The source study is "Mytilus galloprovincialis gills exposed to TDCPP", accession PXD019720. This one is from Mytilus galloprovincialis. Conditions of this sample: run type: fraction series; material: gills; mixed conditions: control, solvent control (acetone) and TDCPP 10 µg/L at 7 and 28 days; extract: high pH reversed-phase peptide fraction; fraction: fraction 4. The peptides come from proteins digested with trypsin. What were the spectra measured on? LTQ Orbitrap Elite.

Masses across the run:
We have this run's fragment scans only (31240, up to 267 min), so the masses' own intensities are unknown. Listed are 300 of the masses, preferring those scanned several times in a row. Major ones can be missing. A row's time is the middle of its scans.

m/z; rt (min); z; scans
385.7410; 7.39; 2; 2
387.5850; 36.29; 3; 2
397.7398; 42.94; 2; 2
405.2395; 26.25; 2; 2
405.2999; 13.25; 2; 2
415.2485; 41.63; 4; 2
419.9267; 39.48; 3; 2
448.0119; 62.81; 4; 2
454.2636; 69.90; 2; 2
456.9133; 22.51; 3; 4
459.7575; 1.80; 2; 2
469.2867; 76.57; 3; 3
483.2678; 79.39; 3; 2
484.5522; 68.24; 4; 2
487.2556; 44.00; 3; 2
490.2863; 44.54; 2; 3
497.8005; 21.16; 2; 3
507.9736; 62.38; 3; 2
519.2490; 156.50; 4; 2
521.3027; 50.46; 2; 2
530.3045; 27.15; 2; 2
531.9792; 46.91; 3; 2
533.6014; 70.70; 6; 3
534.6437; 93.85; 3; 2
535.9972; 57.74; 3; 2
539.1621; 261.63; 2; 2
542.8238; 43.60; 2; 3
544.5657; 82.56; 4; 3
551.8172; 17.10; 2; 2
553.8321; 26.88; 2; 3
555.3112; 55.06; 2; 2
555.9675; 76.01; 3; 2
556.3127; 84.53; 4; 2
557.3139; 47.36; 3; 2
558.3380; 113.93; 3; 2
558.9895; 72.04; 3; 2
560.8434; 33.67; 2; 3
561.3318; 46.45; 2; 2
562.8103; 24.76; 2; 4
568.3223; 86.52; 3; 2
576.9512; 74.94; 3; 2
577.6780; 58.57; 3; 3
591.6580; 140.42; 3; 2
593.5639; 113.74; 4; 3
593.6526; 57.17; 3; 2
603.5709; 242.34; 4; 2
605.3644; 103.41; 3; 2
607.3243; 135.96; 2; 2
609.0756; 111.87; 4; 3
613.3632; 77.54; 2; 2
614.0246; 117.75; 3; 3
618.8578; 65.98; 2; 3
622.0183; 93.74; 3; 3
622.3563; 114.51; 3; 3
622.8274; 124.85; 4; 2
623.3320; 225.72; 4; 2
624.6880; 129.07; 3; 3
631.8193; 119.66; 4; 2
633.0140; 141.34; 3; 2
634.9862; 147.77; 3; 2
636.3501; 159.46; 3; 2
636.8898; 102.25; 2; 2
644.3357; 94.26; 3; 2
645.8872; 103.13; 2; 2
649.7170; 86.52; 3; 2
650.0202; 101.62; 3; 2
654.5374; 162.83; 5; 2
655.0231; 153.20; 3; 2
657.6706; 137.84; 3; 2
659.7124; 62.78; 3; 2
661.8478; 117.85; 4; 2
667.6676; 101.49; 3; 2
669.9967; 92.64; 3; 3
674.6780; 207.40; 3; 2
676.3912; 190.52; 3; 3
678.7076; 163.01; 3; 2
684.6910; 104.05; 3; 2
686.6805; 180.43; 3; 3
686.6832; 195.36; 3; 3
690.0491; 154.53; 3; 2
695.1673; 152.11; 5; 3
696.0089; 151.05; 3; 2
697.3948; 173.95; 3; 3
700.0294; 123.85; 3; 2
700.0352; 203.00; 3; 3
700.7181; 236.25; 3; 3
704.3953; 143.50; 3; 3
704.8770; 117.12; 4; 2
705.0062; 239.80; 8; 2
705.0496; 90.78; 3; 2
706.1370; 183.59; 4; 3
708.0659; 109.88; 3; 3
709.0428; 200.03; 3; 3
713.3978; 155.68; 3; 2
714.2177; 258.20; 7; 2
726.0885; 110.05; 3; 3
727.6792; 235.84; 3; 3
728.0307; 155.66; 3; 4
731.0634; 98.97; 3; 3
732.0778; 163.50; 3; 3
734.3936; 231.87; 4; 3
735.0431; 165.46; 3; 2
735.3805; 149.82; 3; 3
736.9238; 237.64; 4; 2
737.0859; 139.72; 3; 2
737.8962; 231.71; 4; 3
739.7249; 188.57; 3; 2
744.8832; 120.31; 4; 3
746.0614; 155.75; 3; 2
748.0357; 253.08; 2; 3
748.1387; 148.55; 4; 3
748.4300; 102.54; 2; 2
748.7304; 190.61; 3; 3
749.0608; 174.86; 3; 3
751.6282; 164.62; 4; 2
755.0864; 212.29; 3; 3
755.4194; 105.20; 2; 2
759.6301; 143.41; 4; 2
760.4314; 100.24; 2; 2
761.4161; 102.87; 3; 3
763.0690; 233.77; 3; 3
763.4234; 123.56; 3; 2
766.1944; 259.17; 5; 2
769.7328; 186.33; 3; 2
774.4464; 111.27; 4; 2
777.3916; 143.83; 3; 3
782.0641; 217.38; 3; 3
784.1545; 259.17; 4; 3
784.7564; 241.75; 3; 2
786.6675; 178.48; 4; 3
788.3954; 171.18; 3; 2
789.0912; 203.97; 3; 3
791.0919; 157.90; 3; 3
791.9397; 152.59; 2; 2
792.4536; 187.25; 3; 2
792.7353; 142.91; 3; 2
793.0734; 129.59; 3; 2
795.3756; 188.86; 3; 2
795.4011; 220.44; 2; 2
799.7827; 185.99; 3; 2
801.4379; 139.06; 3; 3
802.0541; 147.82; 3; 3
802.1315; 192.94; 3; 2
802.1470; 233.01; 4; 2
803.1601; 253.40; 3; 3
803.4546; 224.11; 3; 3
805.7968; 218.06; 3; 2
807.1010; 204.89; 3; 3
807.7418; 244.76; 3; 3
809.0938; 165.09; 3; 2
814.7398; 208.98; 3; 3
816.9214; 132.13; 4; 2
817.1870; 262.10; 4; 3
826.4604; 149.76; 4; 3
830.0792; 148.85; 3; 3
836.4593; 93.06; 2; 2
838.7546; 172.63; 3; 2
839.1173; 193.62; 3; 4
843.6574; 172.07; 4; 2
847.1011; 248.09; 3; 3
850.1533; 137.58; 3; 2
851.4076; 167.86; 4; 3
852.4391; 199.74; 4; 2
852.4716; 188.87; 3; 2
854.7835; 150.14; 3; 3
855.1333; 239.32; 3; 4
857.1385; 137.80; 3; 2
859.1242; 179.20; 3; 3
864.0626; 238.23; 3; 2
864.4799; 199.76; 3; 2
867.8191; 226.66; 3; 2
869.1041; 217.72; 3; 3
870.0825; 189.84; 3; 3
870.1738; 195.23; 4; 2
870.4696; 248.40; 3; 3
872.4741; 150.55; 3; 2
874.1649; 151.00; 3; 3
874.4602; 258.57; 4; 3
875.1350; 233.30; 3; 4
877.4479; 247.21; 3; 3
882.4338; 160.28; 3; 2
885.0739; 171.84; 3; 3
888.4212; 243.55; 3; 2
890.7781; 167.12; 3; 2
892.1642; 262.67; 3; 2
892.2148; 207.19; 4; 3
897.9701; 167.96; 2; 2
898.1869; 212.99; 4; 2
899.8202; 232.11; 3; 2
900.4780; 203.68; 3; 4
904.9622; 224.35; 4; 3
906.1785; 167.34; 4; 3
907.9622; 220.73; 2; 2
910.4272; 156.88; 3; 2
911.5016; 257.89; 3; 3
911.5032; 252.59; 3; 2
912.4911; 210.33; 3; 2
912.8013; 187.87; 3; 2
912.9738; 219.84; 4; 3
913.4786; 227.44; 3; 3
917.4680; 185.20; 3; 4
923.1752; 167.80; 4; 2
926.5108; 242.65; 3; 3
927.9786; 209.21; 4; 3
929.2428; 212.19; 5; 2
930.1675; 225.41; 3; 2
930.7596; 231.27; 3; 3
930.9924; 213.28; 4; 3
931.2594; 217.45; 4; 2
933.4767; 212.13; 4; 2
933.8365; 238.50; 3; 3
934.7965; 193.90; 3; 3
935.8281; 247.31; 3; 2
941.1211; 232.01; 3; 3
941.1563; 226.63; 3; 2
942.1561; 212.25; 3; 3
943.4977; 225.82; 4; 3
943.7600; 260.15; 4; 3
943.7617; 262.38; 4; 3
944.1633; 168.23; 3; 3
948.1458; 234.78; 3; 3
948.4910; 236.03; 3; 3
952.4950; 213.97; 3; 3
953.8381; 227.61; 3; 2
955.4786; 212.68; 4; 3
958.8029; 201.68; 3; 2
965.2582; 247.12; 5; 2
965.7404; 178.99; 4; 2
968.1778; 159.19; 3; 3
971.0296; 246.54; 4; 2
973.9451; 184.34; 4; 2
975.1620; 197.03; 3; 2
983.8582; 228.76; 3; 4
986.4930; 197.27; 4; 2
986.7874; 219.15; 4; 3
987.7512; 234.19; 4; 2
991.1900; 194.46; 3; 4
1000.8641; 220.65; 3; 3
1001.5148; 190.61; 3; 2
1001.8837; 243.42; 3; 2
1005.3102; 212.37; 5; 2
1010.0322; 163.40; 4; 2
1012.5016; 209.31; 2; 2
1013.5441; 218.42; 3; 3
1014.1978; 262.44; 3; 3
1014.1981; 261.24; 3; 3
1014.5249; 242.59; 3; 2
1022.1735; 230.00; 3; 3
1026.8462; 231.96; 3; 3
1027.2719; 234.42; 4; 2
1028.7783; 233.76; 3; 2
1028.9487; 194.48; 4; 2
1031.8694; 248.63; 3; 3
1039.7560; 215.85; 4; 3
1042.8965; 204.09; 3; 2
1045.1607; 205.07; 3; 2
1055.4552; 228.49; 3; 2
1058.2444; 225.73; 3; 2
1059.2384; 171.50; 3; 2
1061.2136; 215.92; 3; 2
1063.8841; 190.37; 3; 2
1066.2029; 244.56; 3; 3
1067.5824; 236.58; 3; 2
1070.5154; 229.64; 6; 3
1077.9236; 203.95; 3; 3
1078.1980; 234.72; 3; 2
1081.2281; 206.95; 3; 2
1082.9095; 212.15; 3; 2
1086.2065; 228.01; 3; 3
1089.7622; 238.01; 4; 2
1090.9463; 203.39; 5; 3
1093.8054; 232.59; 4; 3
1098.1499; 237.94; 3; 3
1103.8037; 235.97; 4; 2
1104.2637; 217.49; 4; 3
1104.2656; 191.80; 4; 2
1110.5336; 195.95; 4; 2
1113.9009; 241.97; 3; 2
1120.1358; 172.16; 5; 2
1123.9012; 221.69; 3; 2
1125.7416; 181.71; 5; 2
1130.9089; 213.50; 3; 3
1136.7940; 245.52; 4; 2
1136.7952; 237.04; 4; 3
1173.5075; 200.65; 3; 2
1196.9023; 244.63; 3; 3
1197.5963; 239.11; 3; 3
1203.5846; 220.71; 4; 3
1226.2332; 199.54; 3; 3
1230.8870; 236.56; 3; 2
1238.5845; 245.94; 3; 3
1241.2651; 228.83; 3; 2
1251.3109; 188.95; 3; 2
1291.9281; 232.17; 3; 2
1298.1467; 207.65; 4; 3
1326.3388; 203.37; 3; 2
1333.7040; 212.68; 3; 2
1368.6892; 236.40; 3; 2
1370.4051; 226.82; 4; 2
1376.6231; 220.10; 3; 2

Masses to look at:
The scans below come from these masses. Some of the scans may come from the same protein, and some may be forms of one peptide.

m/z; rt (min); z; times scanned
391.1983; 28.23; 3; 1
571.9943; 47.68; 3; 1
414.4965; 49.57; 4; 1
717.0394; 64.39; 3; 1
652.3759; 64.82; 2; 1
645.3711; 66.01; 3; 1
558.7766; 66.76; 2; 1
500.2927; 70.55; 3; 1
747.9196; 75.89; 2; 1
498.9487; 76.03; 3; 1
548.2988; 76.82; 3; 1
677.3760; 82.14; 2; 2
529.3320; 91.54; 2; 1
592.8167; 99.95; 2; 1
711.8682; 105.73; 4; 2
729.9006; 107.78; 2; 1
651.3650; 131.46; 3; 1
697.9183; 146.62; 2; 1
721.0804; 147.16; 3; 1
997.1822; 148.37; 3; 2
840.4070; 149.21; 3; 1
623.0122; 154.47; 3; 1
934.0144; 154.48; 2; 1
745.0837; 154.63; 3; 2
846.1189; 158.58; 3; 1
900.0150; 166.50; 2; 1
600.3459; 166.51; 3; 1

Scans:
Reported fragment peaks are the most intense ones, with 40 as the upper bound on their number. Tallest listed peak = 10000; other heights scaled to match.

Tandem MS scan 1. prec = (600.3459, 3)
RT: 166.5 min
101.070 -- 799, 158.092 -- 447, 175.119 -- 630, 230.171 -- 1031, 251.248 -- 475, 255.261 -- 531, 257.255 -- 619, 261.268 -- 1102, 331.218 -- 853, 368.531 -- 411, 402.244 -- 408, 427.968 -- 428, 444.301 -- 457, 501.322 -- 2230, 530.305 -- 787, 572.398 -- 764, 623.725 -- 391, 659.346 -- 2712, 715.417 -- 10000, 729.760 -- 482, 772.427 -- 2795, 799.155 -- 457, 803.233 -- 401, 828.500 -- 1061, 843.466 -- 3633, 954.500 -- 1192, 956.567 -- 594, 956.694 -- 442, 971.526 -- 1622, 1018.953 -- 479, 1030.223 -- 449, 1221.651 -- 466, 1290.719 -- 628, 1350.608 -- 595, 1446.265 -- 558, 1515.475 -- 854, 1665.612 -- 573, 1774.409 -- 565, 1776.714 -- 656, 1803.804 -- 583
Hits:
#1 (+229.16)-TIGVDLQAIEQQVR, probability 99%
Peaks accounted for: y1 (175.119), y3 (402.244), y4 (530.305), y5 (659.346), y6 (772.427), y7 (843.466), y8 (971.526), b1 (331.218), b2 (444.301), b3 (501.322), b5 (715.417), b6 (828.500), b7 (956.567), y1-NH3 (158.092), y8-NH3 (954.500), immonium Q (101.070), intact tag (230.171)

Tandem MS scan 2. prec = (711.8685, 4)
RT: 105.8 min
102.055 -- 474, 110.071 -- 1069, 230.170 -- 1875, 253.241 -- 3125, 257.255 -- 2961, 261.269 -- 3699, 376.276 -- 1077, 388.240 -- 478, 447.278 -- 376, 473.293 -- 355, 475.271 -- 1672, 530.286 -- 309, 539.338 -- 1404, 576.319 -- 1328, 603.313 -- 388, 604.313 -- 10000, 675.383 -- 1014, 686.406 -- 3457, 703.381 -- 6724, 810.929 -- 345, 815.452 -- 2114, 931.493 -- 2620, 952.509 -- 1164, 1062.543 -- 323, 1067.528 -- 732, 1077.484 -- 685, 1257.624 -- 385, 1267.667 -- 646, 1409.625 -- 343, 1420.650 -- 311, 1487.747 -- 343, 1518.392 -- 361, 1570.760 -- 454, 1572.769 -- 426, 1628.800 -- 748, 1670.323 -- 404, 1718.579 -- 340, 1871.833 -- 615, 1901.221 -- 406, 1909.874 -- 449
Hits:
#1 (+229.16)-ASSEVLDEGSTDK(+229.16)DHEFYK(+229.16), probability 99%
Peaks accounted for: y1 (376.276), y2 (539.338), y3 (686.406), y4 (815.452), y5 (952.509), y6 (1067.528), b2 (388.240), b3 (475.271), b4 (604.313), b5 (703.381), b7 (931.493), y14-H2O++ (1062.543), a3 (447.278), a4 (576.319), a5 (675.383), int(DK(+229.16)) (473.293), immonium E (102.055), immonium H (110.071), intact tag (230.170)

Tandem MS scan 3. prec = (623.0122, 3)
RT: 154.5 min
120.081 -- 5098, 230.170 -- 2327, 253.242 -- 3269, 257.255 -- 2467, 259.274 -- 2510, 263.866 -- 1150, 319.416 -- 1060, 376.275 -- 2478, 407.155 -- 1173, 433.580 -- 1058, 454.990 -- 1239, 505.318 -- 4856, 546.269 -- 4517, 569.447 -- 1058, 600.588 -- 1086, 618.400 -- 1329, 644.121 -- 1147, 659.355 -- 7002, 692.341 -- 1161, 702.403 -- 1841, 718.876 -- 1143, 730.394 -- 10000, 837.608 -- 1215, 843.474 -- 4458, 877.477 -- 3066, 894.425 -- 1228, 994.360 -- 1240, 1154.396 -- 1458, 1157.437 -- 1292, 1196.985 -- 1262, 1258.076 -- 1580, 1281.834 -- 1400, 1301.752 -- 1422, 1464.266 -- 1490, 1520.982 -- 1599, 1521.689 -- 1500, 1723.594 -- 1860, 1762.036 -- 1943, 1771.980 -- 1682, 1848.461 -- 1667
Hits:
#1 (+229.16)-DSNLALFGSDIEK(+229.16), probability 99%
Peaks accounted for: y1 (376.275), y2 (505.318), y3 (618.400), y6 (877.477), b3 (546.269), b4 (659.355), b5 (730.394), b6 (843.474), int(FGSD) (407.155), immonium F (120.081), intact tag (230.170)

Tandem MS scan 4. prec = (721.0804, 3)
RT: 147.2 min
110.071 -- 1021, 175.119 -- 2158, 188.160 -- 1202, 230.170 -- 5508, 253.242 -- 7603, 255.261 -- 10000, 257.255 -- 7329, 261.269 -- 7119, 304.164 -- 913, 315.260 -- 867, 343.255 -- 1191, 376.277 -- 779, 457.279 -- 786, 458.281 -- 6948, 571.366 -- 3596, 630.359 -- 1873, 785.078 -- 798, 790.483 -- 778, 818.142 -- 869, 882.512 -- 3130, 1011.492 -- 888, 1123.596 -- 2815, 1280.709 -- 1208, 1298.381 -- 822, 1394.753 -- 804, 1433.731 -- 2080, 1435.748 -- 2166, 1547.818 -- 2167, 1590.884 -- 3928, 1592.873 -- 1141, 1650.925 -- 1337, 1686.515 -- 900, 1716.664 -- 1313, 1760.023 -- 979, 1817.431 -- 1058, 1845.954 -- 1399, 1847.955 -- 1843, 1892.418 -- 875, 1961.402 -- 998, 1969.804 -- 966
Hits:
#1 (+229.16)-LDLPVDYK(+229.16)EAAAIER, probability 99%
Peaks accounted for: y1 (175.119), y2 (304.164), y6 (630.359), y10 (1394.753), y12 (1590.884), b1 (343.255), b2 (458.281), b3 (571.366), b6 (882.512), a1 (315.260), intact tag (230.170)

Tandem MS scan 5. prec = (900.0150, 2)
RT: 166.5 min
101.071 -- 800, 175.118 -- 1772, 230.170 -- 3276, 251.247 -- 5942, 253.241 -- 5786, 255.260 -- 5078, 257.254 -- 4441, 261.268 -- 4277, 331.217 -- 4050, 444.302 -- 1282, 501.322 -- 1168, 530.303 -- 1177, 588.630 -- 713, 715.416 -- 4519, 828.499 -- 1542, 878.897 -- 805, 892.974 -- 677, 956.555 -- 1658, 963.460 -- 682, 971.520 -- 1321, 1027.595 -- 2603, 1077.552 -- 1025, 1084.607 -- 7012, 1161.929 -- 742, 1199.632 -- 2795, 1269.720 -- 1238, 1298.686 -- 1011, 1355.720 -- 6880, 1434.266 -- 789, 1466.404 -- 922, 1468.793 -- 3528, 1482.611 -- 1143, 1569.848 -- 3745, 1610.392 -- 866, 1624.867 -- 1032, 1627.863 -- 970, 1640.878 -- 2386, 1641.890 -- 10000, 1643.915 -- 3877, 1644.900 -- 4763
The same neutral mass as scan 1, in a different charge state and at about the same time. The peaks in common include scan 1's b2, b3, b5, b6, b7, y1, y4 and y8.
Hits:
#1 (+229.16)-TIGVDLQAIEQQVR, probability 99%
Peaks accounted for: y1 (175.118), y4 (530.303), y8 (971.520), y9 (1084.607), y10 (1199.632), y12 (1355.720), y13 (1468.793), b1 (331.217), b2 (444.302), b3 (501.322), b5 (715.416), b6 (828.499), b7 (956.555), b8 (1027.595), b10 (1269.720), immonium Q (101.071), intact tag (230.170)

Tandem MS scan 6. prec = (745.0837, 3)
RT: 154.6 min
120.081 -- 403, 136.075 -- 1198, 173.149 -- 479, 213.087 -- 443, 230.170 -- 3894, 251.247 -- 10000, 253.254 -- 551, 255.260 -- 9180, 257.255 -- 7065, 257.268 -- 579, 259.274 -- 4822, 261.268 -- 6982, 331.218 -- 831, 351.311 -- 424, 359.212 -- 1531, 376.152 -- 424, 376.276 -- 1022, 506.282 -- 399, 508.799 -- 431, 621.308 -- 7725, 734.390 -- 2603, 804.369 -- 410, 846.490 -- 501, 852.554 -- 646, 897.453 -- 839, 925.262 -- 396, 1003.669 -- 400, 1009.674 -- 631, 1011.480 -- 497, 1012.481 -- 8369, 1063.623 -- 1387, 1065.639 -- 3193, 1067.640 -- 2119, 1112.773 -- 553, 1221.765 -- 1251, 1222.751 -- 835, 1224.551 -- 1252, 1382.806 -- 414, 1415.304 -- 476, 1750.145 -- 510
Hits:
#1 (+229.16)-EFDLYDPDYLK(+229.16)K(+229.16), probability 99%
Peaks accounted for: y1 (376.276), y4 (1009.674), y6 (1221.765), b1 (359.212), b2 (506.282), b3 (621.308), b4 (734.390), b5 (897.453), b6 (1012.481), b8 (1224.551), a1 (331.218), int(YDP) (376.152), int(PDYLK(+229.16)) (846.490), immonium F (120.081), immonium Y (136.075), intact tag (230.170)

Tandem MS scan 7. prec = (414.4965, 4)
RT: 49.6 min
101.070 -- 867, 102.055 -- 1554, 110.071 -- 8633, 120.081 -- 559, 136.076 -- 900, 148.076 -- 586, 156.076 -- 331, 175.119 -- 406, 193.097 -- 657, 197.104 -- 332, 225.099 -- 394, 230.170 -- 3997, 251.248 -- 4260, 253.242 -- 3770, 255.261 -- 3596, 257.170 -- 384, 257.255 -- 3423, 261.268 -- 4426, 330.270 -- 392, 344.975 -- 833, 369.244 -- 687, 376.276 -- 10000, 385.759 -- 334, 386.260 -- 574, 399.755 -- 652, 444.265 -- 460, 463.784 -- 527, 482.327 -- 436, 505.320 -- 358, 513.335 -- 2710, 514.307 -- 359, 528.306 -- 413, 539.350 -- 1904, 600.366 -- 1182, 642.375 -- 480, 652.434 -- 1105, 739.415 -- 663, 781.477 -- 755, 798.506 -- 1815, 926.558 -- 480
Hits:
#1 (+229.16)-RLGLEQESHK(+229.16), probability 99%
Peaks accounted for: y1 (376.276), y2 (513.335), y2++ (257.170), y3 (600.366), b5 (798.506), b5++ (399.755), b6 (926.558), b6++ (463.784), b7++ (528.306), b2-NH3 (482.327), b3-NH3 (539.350), b4-NH3 (652.434), b5-NH3 (781.477), int(SH-CO) (197.104), int(SH) (225.099), immonium Q (101.070), immonium E (102.055), immonium H (110.071), intact tag (230.170)

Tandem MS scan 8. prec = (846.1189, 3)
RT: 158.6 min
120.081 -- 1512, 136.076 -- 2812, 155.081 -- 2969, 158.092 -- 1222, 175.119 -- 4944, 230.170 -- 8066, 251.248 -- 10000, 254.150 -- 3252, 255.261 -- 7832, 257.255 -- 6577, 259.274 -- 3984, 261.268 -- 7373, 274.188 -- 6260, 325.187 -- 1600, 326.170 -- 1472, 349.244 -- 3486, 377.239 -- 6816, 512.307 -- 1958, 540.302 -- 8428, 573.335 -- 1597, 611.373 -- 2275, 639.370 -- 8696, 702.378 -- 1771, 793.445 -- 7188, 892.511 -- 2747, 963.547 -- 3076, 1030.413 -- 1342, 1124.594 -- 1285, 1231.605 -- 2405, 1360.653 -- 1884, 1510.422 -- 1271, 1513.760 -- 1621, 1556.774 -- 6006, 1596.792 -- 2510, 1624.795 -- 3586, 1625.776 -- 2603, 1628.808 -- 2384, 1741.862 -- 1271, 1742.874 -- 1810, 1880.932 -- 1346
Hits:
#1 (+229.16)-FYVPGVAPVEFNREEAVEVR, probability 99%
Peaks accounted for: y1 (175.119), y2 (274.188), y5 (573.335), y6 (702.378), b1 (377.239), b2 (540.302), b3 (639.370), b5 (793.445), b6 (892.511), b7 (963.547), y1-NH3 (158.092), y10-NH3 (1231.605), y11-NH3 (1360.653), y13-NH3 (1556.774), a1 (349.244), a2 (512.307), a3 (611.373), int(PG) (155.081), int(VPG) (254.150), int(PGVA) (325.187), int(PVE) (326.170), immonium F (120.081), immonium Y (136.076), intact tag (230.170)

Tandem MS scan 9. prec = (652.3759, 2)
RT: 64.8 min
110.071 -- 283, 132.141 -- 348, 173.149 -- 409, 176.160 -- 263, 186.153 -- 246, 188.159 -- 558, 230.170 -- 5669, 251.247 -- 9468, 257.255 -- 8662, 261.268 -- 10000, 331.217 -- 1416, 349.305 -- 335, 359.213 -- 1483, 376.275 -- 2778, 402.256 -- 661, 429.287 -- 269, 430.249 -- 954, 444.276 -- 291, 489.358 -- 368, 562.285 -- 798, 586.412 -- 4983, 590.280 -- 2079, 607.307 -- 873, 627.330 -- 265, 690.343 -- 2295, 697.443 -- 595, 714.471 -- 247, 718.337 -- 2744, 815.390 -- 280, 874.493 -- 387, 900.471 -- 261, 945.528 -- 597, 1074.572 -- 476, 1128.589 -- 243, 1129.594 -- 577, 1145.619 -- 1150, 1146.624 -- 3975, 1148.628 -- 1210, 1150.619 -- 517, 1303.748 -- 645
Hits:
#1 (+229.16)-EAC(+57.02)QPLK(+229.16), probability 99%
Peaks accounted for: y1 (376.275), y2 (489.358), y3 (586.412), y4 (714.471), y5 (874.493), y6 (945.528), b1 (359.213), b2 (430.249), b3 (590.280), b4 (718.337), b5 (815.390), y4-NH3 (697.443), a1 (331.217), a2 (402.256), a3 (562.285), a4 (690.343), precursor (1303.748), intact tag (230.170)

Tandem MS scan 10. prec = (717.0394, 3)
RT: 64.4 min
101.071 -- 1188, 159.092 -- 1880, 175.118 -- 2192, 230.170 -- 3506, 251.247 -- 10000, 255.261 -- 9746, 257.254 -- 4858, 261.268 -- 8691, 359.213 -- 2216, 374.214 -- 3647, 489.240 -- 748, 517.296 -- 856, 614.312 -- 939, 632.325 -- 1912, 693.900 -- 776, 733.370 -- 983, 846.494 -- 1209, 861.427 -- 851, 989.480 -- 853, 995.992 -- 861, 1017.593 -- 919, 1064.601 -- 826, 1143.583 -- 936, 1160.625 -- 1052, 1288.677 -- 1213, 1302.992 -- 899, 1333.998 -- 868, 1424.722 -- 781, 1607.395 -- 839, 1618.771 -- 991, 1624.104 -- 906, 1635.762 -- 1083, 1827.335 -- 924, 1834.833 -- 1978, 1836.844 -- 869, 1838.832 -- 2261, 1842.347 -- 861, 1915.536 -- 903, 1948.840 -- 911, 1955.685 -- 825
Hits:
#1 (+229.16)-EWSTQQANEK(+229.16)DQAR, probability 99%
Peaks accounted for: y1 (175.118), y3 (374.214), y4 (489.240), y5 (846.494), y8 (1160.625), y9 (1288.677), b1 (359.213), b3 (632.325), b4 (733.370), b5 (861.427), b6 (989.480), y8-NH3 (1143.583), b3-H2O (614.312), a2 (517.296), immonium Q (101.071), immonium W (159.092), intact tag (230.170)

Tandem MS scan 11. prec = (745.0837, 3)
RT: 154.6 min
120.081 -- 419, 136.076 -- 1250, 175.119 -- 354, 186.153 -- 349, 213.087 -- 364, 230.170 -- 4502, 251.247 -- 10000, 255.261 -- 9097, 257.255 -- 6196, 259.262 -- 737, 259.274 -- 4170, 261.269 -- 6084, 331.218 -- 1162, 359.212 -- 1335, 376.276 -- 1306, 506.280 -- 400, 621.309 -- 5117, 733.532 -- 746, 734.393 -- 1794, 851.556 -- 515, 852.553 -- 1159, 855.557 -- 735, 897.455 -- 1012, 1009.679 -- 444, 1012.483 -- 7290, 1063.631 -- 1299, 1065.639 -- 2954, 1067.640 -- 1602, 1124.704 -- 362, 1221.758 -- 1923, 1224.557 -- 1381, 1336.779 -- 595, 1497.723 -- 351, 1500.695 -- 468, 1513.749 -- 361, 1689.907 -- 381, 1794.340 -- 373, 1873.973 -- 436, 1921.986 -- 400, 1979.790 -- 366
Same precursor as scan 6 and at about the same time. Recurring here: scan 6's b3, b4, b5, b6, b8, y1, y4 and y6.
Hits:
#1 (+229.16)-EFDLYDPDYLK(+229.16)K(+229.16), probability 99%
Peaks accounted for: y1 (376.276), y2 (733.532), y4 (1009.679), y5 (1124.704), y6 (1221.758), y7 (1336.779), b1 (359.212), b2 (506.280), b3 (621.309), b4 (734.393), b5 (897.455), b6 (1012.483), b8 (1224.557), b10 (1500.695), a1 (331.218), immonium F (120.081), immonium Y (136.076), intact tag (230.170)

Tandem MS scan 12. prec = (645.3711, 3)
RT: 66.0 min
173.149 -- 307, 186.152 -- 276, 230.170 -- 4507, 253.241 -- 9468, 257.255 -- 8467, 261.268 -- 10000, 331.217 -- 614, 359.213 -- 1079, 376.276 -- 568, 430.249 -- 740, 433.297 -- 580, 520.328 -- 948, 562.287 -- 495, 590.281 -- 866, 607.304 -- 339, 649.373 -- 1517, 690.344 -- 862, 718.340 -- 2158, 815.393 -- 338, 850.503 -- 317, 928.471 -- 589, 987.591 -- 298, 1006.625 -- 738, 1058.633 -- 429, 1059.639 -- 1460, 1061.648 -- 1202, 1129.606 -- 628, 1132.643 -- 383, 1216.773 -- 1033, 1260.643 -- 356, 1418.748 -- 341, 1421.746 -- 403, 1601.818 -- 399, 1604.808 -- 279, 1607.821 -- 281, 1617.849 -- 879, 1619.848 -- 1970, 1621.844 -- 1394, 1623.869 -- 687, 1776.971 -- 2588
Relative to scan 9, this peptide measures about 630.35 Da heavier. Recurring here: scan 9's b1, b2, b3, b4, b5 and y1. Shifted by that mass: that scan's y3 to 1216.773 (y7 here).
Hits:
#1 (+229.16)-EAC(+57.02)QPLK(+229.16)ESGK(+229.16), probability 99%
Peaks accounted for: y1 (376.276), y2 (433.297), y3 (520.328), y4 (649.373), y5 (1006.625), y7 (1216.773), b1 (359.213), b2 (430.249), b3 (590.281), b4 (718.340), b5 (815.393), b6 (928.471), a1 (331.217), a3 (562.287), a4 (690.344), intact tag (230.170)

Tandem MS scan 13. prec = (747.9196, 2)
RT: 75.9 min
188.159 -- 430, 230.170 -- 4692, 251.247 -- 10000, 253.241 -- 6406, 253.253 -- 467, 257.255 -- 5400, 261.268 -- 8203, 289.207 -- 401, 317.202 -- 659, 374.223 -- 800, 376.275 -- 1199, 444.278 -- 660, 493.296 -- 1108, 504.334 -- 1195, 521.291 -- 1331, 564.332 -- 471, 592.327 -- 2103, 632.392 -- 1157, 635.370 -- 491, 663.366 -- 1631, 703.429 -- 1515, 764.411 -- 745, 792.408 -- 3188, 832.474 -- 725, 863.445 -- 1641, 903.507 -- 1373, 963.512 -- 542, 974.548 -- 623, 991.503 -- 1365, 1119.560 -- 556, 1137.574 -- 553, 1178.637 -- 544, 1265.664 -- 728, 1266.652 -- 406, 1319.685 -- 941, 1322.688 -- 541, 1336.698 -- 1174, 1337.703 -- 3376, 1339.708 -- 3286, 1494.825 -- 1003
Hits:
#1 (+229.16)-SGFAAEAQQK(+229.16), probability 99%
Peaks accounted for: y1 (376.275), y2 (504.334), y3 (632.392), y4 (703.429), y5 (832.474), y6 (903.507), y7 (974.548), y9 (1178.637), b1 (317.202), b2 (374.223), b3 (521.291), b4 (592.327), b5 (663.366), b6 (792.408), b7 (863.445), b8 (991.503), b9 (1119.560), a1 (289.207), a3 (493.296), a4 (564.332), a5 (635.370), a6 (764.411), a8 (963.512), precursor (1494.825), intact tag (230.170)

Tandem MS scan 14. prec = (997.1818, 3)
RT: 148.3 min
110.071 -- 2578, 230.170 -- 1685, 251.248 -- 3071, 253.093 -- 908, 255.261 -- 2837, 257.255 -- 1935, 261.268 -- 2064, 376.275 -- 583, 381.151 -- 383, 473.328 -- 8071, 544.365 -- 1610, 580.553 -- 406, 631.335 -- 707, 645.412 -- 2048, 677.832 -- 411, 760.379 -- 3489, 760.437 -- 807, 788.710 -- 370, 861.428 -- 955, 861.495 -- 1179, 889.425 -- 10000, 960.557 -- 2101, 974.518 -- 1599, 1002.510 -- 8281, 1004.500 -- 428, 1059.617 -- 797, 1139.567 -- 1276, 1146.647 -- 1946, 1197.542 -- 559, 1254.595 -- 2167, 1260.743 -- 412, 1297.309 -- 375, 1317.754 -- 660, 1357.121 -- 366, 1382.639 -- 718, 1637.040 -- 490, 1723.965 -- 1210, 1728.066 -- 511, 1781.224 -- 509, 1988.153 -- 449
Hits:
#1 (+229.16)-TNWEEIHDQYQGLSVVTDTAPK(+229.16), probability 99%
Peaks accounted for: y1 (376.275), y2 (473.328), y3 (544.365), y4 (645.412), y5 (760.437), y6 (861.495), y7 (960.557), y8 (1059.617), y9 (1146.647), b3 (631.335), b4 (760.379), b5 (889.425), b6 (1002.510), b7 (1139.567), b8 (1254.595), b9 (1382.639), a5 (861.428), a6 (974.518), int(HD) (253.093), int(HDQ) (381.151), immonium H (110.071), intact tag (230.170)

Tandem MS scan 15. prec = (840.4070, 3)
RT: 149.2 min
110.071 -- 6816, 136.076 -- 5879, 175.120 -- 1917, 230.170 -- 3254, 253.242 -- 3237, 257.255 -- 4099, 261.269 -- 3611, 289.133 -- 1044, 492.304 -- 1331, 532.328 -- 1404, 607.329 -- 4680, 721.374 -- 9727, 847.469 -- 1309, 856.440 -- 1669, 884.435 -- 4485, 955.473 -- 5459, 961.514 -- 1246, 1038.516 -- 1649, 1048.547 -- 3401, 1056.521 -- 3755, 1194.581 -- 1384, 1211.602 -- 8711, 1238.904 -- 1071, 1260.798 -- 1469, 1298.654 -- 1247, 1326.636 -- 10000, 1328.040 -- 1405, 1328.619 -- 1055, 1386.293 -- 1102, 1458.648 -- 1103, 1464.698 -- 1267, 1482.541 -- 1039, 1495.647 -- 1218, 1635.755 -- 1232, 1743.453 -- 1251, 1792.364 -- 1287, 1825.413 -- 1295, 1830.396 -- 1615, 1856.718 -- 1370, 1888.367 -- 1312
Hits:
#1 (+229.16)-YVDNYATHDYSNSVELLMR, probability 99%
Peaks accounted for: y1 (175.120), y4 (532.328), y7 (847.469), y8 (961.514), y9 (1048.547), y10 (1211.602), y11 (1326.636), b2 (492.304), b3 (607.329), b4 (721.374), b5 (884.435), b6 (955.473), b7 (1056.521), y2-NH3 (289.133), y10-NH3 (1194.581), b7-H2O (1038.516), a5 (856.440), immonium H (110.071), immonium Y (136.076), intact tag (230.170)

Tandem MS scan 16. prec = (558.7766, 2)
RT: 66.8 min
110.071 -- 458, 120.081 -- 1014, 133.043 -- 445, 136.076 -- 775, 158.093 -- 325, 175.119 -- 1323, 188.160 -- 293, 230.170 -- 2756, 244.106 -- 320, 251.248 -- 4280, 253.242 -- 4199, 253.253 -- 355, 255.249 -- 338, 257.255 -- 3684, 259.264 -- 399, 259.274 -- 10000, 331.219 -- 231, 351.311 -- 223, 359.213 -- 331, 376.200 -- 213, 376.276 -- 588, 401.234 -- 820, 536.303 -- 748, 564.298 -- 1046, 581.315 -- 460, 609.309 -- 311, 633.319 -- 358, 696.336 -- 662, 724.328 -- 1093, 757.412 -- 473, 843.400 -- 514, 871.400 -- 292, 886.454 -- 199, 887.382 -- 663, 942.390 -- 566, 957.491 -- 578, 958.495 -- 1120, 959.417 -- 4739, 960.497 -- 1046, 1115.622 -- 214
Hits:
#1 (+229.16)-GNYC(+57.02)FAR, probability 99%
Peaks accounted for: y1 (175.119), b2 (401.234), b3 (564.298), b4 (724.328), b5 (871.400), y1-NH3 (158.093), y3-NH3 (376.200), a3 (536.303), a4 (696.336), a5 (843.400), immonium F (120.081), immonium C(cam) (133.043), immonium Y (136.076), intact tag (230.170)

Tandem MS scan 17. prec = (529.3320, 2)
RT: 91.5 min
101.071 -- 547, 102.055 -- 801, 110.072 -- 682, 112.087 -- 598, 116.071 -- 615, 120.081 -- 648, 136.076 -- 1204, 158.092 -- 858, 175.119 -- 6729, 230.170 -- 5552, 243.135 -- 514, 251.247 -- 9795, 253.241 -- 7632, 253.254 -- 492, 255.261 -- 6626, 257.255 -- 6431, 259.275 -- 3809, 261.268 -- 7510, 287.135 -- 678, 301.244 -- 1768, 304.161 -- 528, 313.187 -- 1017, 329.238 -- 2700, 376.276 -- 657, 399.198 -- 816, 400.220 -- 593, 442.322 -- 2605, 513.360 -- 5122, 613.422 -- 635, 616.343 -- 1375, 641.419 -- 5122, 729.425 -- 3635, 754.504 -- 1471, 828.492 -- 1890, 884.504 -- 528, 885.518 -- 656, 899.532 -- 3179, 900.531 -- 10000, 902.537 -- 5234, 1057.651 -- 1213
Hits:
#1 (+229.16)-VIAQLER, probability 99%
Peaks accounted for: y1 (175.119), y2 (304.161), y5 (616.343), y6 (729.425), b1 (329.238), b2 (442.322), b3 (513.360), b4 (641.419), b5 (754.504), y1-NH3 (158.092), y2-NH3 (287.135), y3-NH3 (400.220), a1 (301.244), a4 (613.422), precursor (1057.651), int(IAQ) (313.187), immonium Q (101.071), immonium E (102.055), immonium R-NH3 (112.087), intact tag (230.170)

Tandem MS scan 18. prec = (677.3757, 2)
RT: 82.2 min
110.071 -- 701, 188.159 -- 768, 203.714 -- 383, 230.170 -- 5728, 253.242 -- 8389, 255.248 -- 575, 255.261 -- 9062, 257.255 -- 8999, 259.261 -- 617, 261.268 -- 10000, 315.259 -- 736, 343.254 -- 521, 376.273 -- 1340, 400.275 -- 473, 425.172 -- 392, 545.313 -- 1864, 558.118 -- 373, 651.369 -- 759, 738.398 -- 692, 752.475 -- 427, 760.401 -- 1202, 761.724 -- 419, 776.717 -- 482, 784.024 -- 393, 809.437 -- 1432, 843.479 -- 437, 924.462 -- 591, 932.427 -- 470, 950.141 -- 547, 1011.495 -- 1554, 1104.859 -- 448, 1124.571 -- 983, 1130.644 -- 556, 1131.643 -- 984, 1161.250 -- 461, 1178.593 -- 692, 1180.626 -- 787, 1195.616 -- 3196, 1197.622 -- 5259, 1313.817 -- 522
Hits:
#1 (+229.16)-LSDASGSMK(+229.16), probability 90%
Peaks accounted for: y1 (376.273), y4 (651.369), y5 (738.398), y6 (809.437), y7 (924.462), y8 (1011.495), b1 (343.254), b3 (545.313), b6 (760.401), a1 (315.259), intact tag (230.170)

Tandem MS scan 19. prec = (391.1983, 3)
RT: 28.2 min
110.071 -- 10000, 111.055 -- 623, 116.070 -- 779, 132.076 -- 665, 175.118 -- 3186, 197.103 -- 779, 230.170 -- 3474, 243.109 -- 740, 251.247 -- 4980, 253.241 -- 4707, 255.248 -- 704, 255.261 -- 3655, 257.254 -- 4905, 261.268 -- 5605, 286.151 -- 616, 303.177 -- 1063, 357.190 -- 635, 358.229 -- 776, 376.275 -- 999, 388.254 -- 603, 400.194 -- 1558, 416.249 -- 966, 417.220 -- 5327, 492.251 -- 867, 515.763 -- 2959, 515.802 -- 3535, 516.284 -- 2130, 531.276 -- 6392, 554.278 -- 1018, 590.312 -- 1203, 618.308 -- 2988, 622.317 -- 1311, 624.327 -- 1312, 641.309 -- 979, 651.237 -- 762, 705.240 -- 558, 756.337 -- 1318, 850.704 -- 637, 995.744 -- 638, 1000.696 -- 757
Hits:
#1 (+229.16)-WDSHNQR, probability 99%
Peaks accounted for: y1 (175.118), y2 (303.177), y3 (417.220), y4 (554.278), y5 (641.309), y6 (756.337), b1 (416.249), b2 (531.276), b3 (618.308), y2-NH3 (286.151), y3-NH3 (400.194), a1 (388.254), a3 (590.312), int(NQ) (243.109), immonium H (110.071), intact tag (230.170)

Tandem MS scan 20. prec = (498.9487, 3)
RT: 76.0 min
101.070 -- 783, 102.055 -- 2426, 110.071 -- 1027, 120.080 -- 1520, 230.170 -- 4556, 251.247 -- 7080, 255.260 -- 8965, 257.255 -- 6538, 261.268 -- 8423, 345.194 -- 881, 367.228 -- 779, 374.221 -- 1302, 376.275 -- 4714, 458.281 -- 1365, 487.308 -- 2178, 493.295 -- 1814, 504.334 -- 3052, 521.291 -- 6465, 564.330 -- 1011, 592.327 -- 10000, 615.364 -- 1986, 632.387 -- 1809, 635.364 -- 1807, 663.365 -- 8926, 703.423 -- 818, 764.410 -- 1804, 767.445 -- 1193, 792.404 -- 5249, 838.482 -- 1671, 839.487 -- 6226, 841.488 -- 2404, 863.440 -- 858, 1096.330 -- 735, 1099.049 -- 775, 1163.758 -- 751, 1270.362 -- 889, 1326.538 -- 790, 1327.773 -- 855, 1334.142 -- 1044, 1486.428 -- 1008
The same neutral mass as scan 13, in a different charge state and at about the same time. Recurring here: that scan's b4, b5, b6, b7, y1, y2, y3 and y4.
Hits:
#1 (+229.16)-SGFAAEAQQK(+229.16), probability 99%
Peaks accounted for: y1 (376.275), y2 (504.334), y3 (632.387), y4 (703.423), b2 (374.221), b3 (521.291), b4 (592.327), b5 (663.365), b6 (792.404), b7 (863.440), y2-NH3 (487.308), y3-NH3 (615.364), a3 (493.295), a4 (564.330), a5 (635.364), a6 (764.410), immonium Q (101.070), immonium E (102.055), immonium F (120.080), intact tag (230.170)

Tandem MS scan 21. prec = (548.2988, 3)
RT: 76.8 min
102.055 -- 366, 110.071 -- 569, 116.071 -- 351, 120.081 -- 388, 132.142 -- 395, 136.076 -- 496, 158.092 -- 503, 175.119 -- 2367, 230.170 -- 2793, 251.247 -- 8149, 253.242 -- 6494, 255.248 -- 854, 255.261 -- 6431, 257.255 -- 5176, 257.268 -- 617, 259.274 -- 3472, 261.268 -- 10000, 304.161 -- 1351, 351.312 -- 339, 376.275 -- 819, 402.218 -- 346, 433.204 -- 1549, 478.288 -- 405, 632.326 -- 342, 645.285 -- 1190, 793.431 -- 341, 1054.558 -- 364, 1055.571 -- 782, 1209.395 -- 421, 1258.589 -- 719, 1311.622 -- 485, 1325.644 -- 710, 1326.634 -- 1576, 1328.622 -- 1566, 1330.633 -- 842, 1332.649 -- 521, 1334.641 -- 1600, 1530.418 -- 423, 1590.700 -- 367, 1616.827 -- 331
Hits:
#1 (+229.16)-TFK(+229.16)YPDEER, probability 85%
Peaks accounted for: y1 (175.119), y2 (304.161), y3 (433.204), y5 (645.285), b2 (478.288), y1-NH3 (158.092), immonium E (102.055), immonium F (120.081), immonium Y (136.076), intact tag (230.170)

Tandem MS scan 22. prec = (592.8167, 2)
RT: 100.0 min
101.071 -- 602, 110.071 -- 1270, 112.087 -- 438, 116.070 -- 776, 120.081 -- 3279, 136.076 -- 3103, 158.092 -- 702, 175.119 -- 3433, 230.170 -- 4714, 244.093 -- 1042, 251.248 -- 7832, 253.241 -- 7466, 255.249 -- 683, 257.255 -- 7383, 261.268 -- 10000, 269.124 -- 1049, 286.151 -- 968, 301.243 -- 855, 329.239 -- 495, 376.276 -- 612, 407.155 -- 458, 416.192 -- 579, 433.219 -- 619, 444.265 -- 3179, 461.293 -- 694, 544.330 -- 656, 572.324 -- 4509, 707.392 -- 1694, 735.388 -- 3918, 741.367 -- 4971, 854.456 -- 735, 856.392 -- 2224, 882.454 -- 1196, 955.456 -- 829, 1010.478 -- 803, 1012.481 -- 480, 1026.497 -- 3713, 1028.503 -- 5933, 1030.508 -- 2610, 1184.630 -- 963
Hits:
#1 (+229.16)-VDQYFQR, probability 99%
Peaks accounted for: y1 (175.119), y5 (741.367), y6 (856.392), b1 (329.239), b2 (444.265), b3 (572.324), b4 (735.388), b5 (882.454), y1-NH3 (158.092), y2-NH3 (286.151), y3-NH3 (433.219), a1 (301.243), a3 (544.330), a4 (707.392), a5 (854.456), precursor (1184.630), int(DQY) (407.155), immonium Q (101.071), immonium R-NH3 (112.087), immonium F (120.081), immonium Y (136.076), intact tag (230.170)

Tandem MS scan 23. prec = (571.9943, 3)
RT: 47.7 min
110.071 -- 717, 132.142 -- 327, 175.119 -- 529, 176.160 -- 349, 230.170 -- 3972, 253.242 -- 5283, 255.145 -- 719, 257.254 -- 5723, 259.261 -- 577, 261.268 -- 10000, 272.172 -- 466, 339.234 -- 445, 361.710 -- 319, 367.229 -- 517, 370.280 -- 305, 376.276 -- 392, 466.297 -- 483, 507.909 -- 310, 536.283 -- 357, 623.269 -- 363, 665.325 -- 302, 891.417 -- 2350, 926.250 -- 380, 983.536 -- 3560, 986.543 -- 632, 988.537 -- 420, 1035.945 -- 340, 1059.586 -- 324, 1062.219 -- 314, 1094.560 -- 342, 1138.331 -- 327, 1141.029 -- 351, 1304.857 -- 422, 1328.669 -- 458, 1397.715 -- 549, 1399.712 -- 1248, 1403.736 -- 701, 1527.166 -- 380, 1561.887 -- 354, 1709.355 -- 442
Hits:
#1 (+229.16)-HVK(+229.16)PEEYTPR, probability 90%
Peaks accounted for: y1 (175.119), y2 (272.172), y4 (536.283), y5 (665.325), y7 (891.417), b1 (367.229), b2 (466.297), y2-NH3 (255.145), a1 (339.234), immonium H (110.071), intact tag (230.170)

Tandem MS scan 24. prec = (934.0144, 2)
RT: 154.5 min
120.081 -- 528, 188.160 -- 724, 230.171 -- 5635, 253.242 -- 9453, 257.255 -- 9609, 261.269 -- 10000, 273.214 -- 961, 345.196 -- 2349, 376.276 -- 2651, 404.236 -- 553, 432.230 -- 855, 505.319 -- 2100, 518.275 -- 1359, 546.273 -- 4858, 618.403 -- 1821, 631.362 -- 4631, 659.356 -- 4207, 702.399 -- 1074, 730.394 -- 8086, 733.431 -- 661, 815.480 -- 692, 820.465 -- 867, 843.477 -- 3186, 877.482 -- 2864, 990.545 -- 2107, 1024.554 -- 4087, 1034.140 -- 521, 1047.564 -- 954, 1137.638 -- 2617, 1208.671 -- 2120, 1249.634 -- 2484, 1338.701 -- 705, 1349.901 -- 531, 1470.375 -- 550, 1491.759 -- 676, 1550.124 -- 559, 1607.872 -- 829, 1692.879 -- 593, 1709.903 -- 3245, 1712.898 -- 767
The same neutral mass as scan 3, in a different charge state and at about the same time. Shared peaks include scan 3's b3, b4, b5, b6, y1, y2, y3 and y6.
Hits:
#1 (+229.16)-DSNLALFGSDIEK(+229.16), probability 99%
Peaks accounted for: y1 (376.276), y2 (505.319), y3 (618.403), y4 (733.431), y5 (820.465), y6 (877.482), y7 (1024.554), y8 (1137.638), y9 (1208.671), b1 (345.196), b2 (432.230), b3 (546.273), b4 (659.356), b5 (730.394), b6 (843.477), b7 (990.545), b8 (1047.564), b10 (1249.634), b12 (1491.759), a2 (404.236), a3 (518.275), a4 (631.362), a5 (702.399), a6 (815.480), immonium F (120.081), intact tag (230.171)

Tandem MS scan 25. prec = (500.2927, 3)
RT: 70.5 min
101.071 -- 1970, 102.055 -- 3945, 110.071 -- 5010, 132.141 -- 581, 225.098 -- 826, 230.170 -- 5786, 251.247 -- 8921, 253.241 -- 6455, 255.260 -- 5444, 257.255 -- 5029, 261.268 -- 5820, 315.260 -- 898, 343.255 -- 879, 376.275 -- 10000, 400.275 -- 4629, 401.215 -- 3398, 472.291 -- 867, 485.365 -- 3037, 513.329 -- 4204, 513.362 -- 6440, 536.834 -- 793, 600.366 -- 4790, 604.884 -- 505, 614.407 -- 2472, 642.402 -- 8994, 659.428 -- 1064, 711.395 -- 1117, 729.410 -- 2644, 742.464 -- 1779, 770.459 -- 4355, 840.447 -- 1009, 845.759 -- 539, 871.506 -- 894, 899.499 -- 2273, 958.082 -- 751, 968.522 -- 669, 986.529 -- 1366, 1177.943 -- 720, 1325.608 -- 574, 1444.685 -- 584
Compared with scan 7, the neutral mass is about 156.10 Da lighter. Shared peaks include scan 7's y1, y2 and y3. Moved by the same mass: that scan's b5 to 642.402 (b4 here), b6 to 770.459 (b5 here).
Hits:
#1 (+229.16)-LGLEQESHK(+229.16), probability 99%
Peaks accounted for: y1 (376.275), y2 (513.329), y3 (600.366), y4 (729.410), b1 (343.255), b2 (400.275), b3 (513.362), b4 (642.402), b5 (770.459), b6 (899.499), b7 (986.529), y4-H2O (711.395), y5-NH3 (840.447), b7-H2O (968.522), a1 (315.260), a3 (485.365), a4 (614.407), a5 (742.464), a6 (871.506), int(SH) (225.098), immonium Q (101.071), immonium E (102.055), immonium H (110.071), intact tag (230.170)

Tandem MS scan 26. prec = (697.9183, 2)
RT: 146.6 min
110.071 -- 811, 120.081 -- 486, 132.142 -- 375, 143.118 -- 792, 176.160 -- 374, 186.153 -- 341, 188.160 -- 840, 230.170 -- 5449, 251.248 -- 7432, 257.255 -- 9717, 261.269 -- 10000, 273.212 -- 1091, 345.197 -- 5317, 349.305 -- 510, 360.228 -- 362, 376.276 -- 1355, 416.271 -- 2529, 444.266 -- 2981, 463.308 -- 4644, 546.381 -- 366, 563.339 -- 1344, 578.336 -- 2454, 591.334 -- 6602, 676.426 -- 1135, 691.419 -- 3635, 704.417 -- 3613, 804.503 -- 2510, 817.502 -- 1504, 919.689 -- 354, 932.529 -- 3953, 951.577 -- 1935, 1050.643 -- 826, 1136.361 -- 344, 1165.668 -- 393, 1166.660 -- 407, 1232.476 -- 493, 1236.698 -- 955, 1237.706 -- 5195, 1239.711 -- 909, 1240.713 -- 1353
Hits:
#1 (+229.16)-DVFILDSK(+229.16), probability 99%
Peaks accounted for: y1 (376.276), y2 (463.308), y3 (578.336), y4 (691.419), y5 (804.503), y6 (951.577), y7 (1050.643), b1 (345.197), b2 (444.266), b3 (591.334), b4 (704.417), b5 (817.502), b6 (932.529), a2 (416.271), a3 (563.339), a4 (676.426), int(VFI) (360.228), immonium F (120.081), intact tag (230.170)

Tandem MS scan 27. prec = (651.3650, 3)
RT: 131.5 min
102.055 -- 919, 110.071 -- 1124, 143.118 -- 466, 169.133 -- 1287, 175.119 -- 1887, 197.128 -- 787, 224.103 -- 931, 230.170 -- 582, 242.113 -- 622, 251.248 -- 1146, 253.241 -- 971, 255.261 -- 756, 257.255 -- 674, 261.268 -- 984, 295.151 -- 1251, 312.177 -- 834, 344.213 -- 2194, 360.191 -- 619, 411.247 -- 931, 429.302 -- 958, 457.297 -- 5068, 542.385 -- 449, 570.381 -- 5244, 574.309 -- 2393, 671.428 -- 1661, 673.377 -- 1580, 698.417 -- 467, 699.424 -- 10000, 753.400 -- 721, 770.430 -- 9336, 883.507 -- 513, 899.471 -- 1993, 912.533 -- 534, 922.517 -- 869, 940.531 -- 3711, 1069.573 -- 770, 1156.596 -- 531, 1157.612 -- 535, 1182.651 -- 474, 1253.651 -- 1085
Hits:
#1 (+229.16)-NLLEPSGLEPVYVHR, probability 99%
Peaks accounted for: y1 (175.119), y2 (312.177), y3 (411.247), y4 (574.309), y5 (673.377), y6 (770.430), y7 (899.471), y9 (1069.573), y11 (1253.651), b1 (344.213), b2 (457.297), b3 (570.381), b4 (699.424), b6 (883.507), b7 (940.531), b9 (1182.651), y2-NH3 (295.151), y6-NH3 (753.400), b7-H2O (922.517), a2 (429.302), a3 (542.385), a4 (671.428), a7 (912.533), int(PV-CO) (169.133), int(PV) (197.128), int(PSG-H2O) (224.103), int(PSG) (242.113), int(PVY) (360.191), immonium E (102.055), immonium H (110.071), intact tag (230.170)

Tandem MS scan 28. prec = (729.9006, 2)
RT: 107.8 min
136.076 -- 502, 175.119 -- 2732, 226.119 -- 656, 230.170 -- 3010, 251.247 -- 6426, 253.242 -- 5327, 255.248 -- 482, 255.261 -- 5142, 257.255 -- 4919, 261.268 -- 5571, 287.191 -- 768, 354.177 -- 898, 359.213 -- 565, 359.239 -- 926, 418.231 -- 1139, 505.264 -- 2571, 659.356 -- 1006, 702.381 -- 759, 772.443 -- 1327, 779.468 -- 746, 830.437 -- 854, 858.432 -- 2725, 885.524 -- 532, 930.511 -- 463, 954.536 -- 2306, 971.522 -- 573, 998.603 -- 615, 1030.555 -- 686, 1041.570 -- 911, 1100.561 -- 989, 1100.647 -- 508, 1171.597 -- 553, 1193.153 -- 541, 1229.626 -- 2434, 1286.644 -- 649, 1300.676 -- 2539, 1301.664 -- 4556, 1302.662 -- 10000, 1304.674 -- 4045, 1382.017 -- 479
Hits:
#1 (+229.16)-GMSPQQLEAIR, probability 99%
Peaks accounted for: y1 (175.119), y3 (359.239), y8 (954.536), y9 (1041.570), b1 (287.191), b2 (418.231), b3 (505.264), b6 (858.432), b7 (971.522), b8 (1100.561), b9 (1171.597), a6 (830.437), intact tag (230.170)

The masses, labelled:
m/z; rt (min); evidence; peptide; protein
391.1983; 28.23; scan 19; (+229.16)-WDSHNQR; VWFA domain-containing protein (A0A8B6FVB6)
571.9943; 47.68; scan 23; (+229.16)-HVK(+229.16)PEEYTPR; Actin-modulator (A0A8B6D0L8)
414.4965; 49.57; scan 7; (+229.16)-RLGLEQESHK(+229.16); RIB43A-like with coiled-coils protein 2 (A0A8B6FBZ7)
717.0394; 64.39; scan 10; (+229.16)-EWSTQQANEK(+229.16)DQAR; RIB43A-like with coiled-coils protein 2 (A0A8B6FBZ7)
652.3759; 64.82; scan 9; (+229.16)-EAC(+57.02)QPLK(+229.16); eIF4G (A0A140D2S1)
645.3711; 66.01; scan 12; (+229.16)-EAC(+57.02)QPLK(+229.16)ESGK(+229.16); eIF4G (A0A140D2S1)
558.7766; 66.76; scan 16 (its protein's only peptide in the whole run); (+229.16)-GNYC(+57.02)FAR; Apextrin C-terminal domain-containing protein (A0A3L5TR93) (rests on one peptide)
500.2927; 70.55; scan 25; (+229.16)-LGLEQESHK(+229.16); RIB43A-like with coiled-coils protein 2 (A0A8B6FBZ7)
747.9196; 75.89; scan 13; (+229.16)-SGFAAEAQQK(+229.16); Transgelin (A0A8B6CWL2)
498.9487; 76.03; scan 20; (+229.16)-SGFAAEAQQK(+229.16); Transgelin (A0A8B6CWL2)
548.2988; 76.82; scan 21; (+229.16)-TFK(+229.16)YPDEER; Enkurin
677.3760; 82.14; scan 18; (+229.16)-LSDASGSMK(+229.16); Actin-modulator (A0A8B6D0L8)
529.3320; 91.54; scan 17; (+229.16)-VIAQLER; VWFA domain-containing protein (A0A8B6FVB6)
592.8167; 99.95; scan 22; (+229.16)-VDQYFQR; eIF4G (A0A140D2S1)
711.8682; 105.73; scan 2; (+229.16)-ASSEVLDEGSTDK(+229.16)DHEFYK(+229.16); Actin-modulator (A0A8B6D0L8)
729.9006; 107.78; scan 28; (+229.16)-GMSPQQLEAIR; RIB43A-like with coiled-coils protein 2 (A0A8B6FBZ7)
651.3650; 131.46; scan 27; (+229.16)-NLLEPSGLEPVYVHR; Enkurin
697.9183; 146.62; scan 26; (+229.16)-DVFILDSK(+229.16); Actin-modulator (A0A8B6D0L8)
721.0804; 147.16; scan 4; (+229.16)-LDLPVDYK(+229.16)EAAAIER; RIB43A-like with coiled-coils protein 2 (A0A8B6FBZ7)
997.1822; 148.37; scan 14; (+229.16)-TNWEEIHDQYQGLSVVTDTAPK(+229.16); Enkurin
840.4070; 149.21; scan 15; (+229.16)-YVDNYATHDYSNSVELLMR; VWFA domain-containing protein (A0A8B6FVB6)
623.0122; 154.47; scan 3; (+229.16)-DSNLALFGSDIEK(+229.16); Actin-modulator (A0A8B6D0L8)
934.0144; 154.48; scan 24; (+229.16)-DSNLALFGSDIEK(+229.16); Actin-modulator (A0A8B6D0L8)
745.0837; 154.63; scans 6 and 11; (+229.16)-EFDLYDPDYLK(+229.16)K(+229.16); RIB43A-like with coiled-coils protein 2 (A0A8B6FBZ7)
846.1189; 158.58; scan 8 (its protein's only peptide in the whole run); (+229.16)-FYVPGVAPVEFNREEAVEVR; Transmembrane 9 superfamily member (A0A8B6BSY8) (rests on one peptide)
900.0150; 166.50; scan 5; (+229.16)-TIGVDLQAIEQQVR; RIB43A-like with coiled-coils protein 2 (A0A8B6FBZ7)
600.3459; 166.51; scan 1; (+229.16)-TIGVDLQAIEQQVR; RIB43A-like with coiled-coils protein 2 (A0A8B6FBZ7)

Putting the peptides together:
- Scans 1, 4, 5, 6, 7, 10, 11, 25 and 28: 7 peptides of RIB43A-like with coiled-coils protein 2 (MGAL_10B031858, A0A8B6FBZ7). These scans cover residues 4-18, 37-50, 110-121, 162-175, 276-286 and 345-354 of its 379 residues.
- Scans 2, 3, 18, 23, 24 and 26: 5 peptides of Actin-modulator (MGAL_10B002664, A0A8B6D0L8). These scans cover residues 14-26, 158-167, 235-253, 279-287 and 305-312 of its 367 residues.
- Scans 9, 12 and 22: 3 peptides of eIF4G (A0A140D2S1). These scans cover residues 1042-1048 and 1432-1442 of its 1672 residues.
- Scans 14, 21 and 27: 3 peptides of Enkurin (Enkurin, N0E3X2). These scans cover residues 77-85, 136-150 and 204-225 of its 256 residues.
- Scans 15, 17 and 19: 3 peptides of VWFA domain-containing protein (MGAL_10B079265, A0A8B6FVB6). These scans cover residues 832-850, 918-924 and 1009-1015 of its 1072 residues.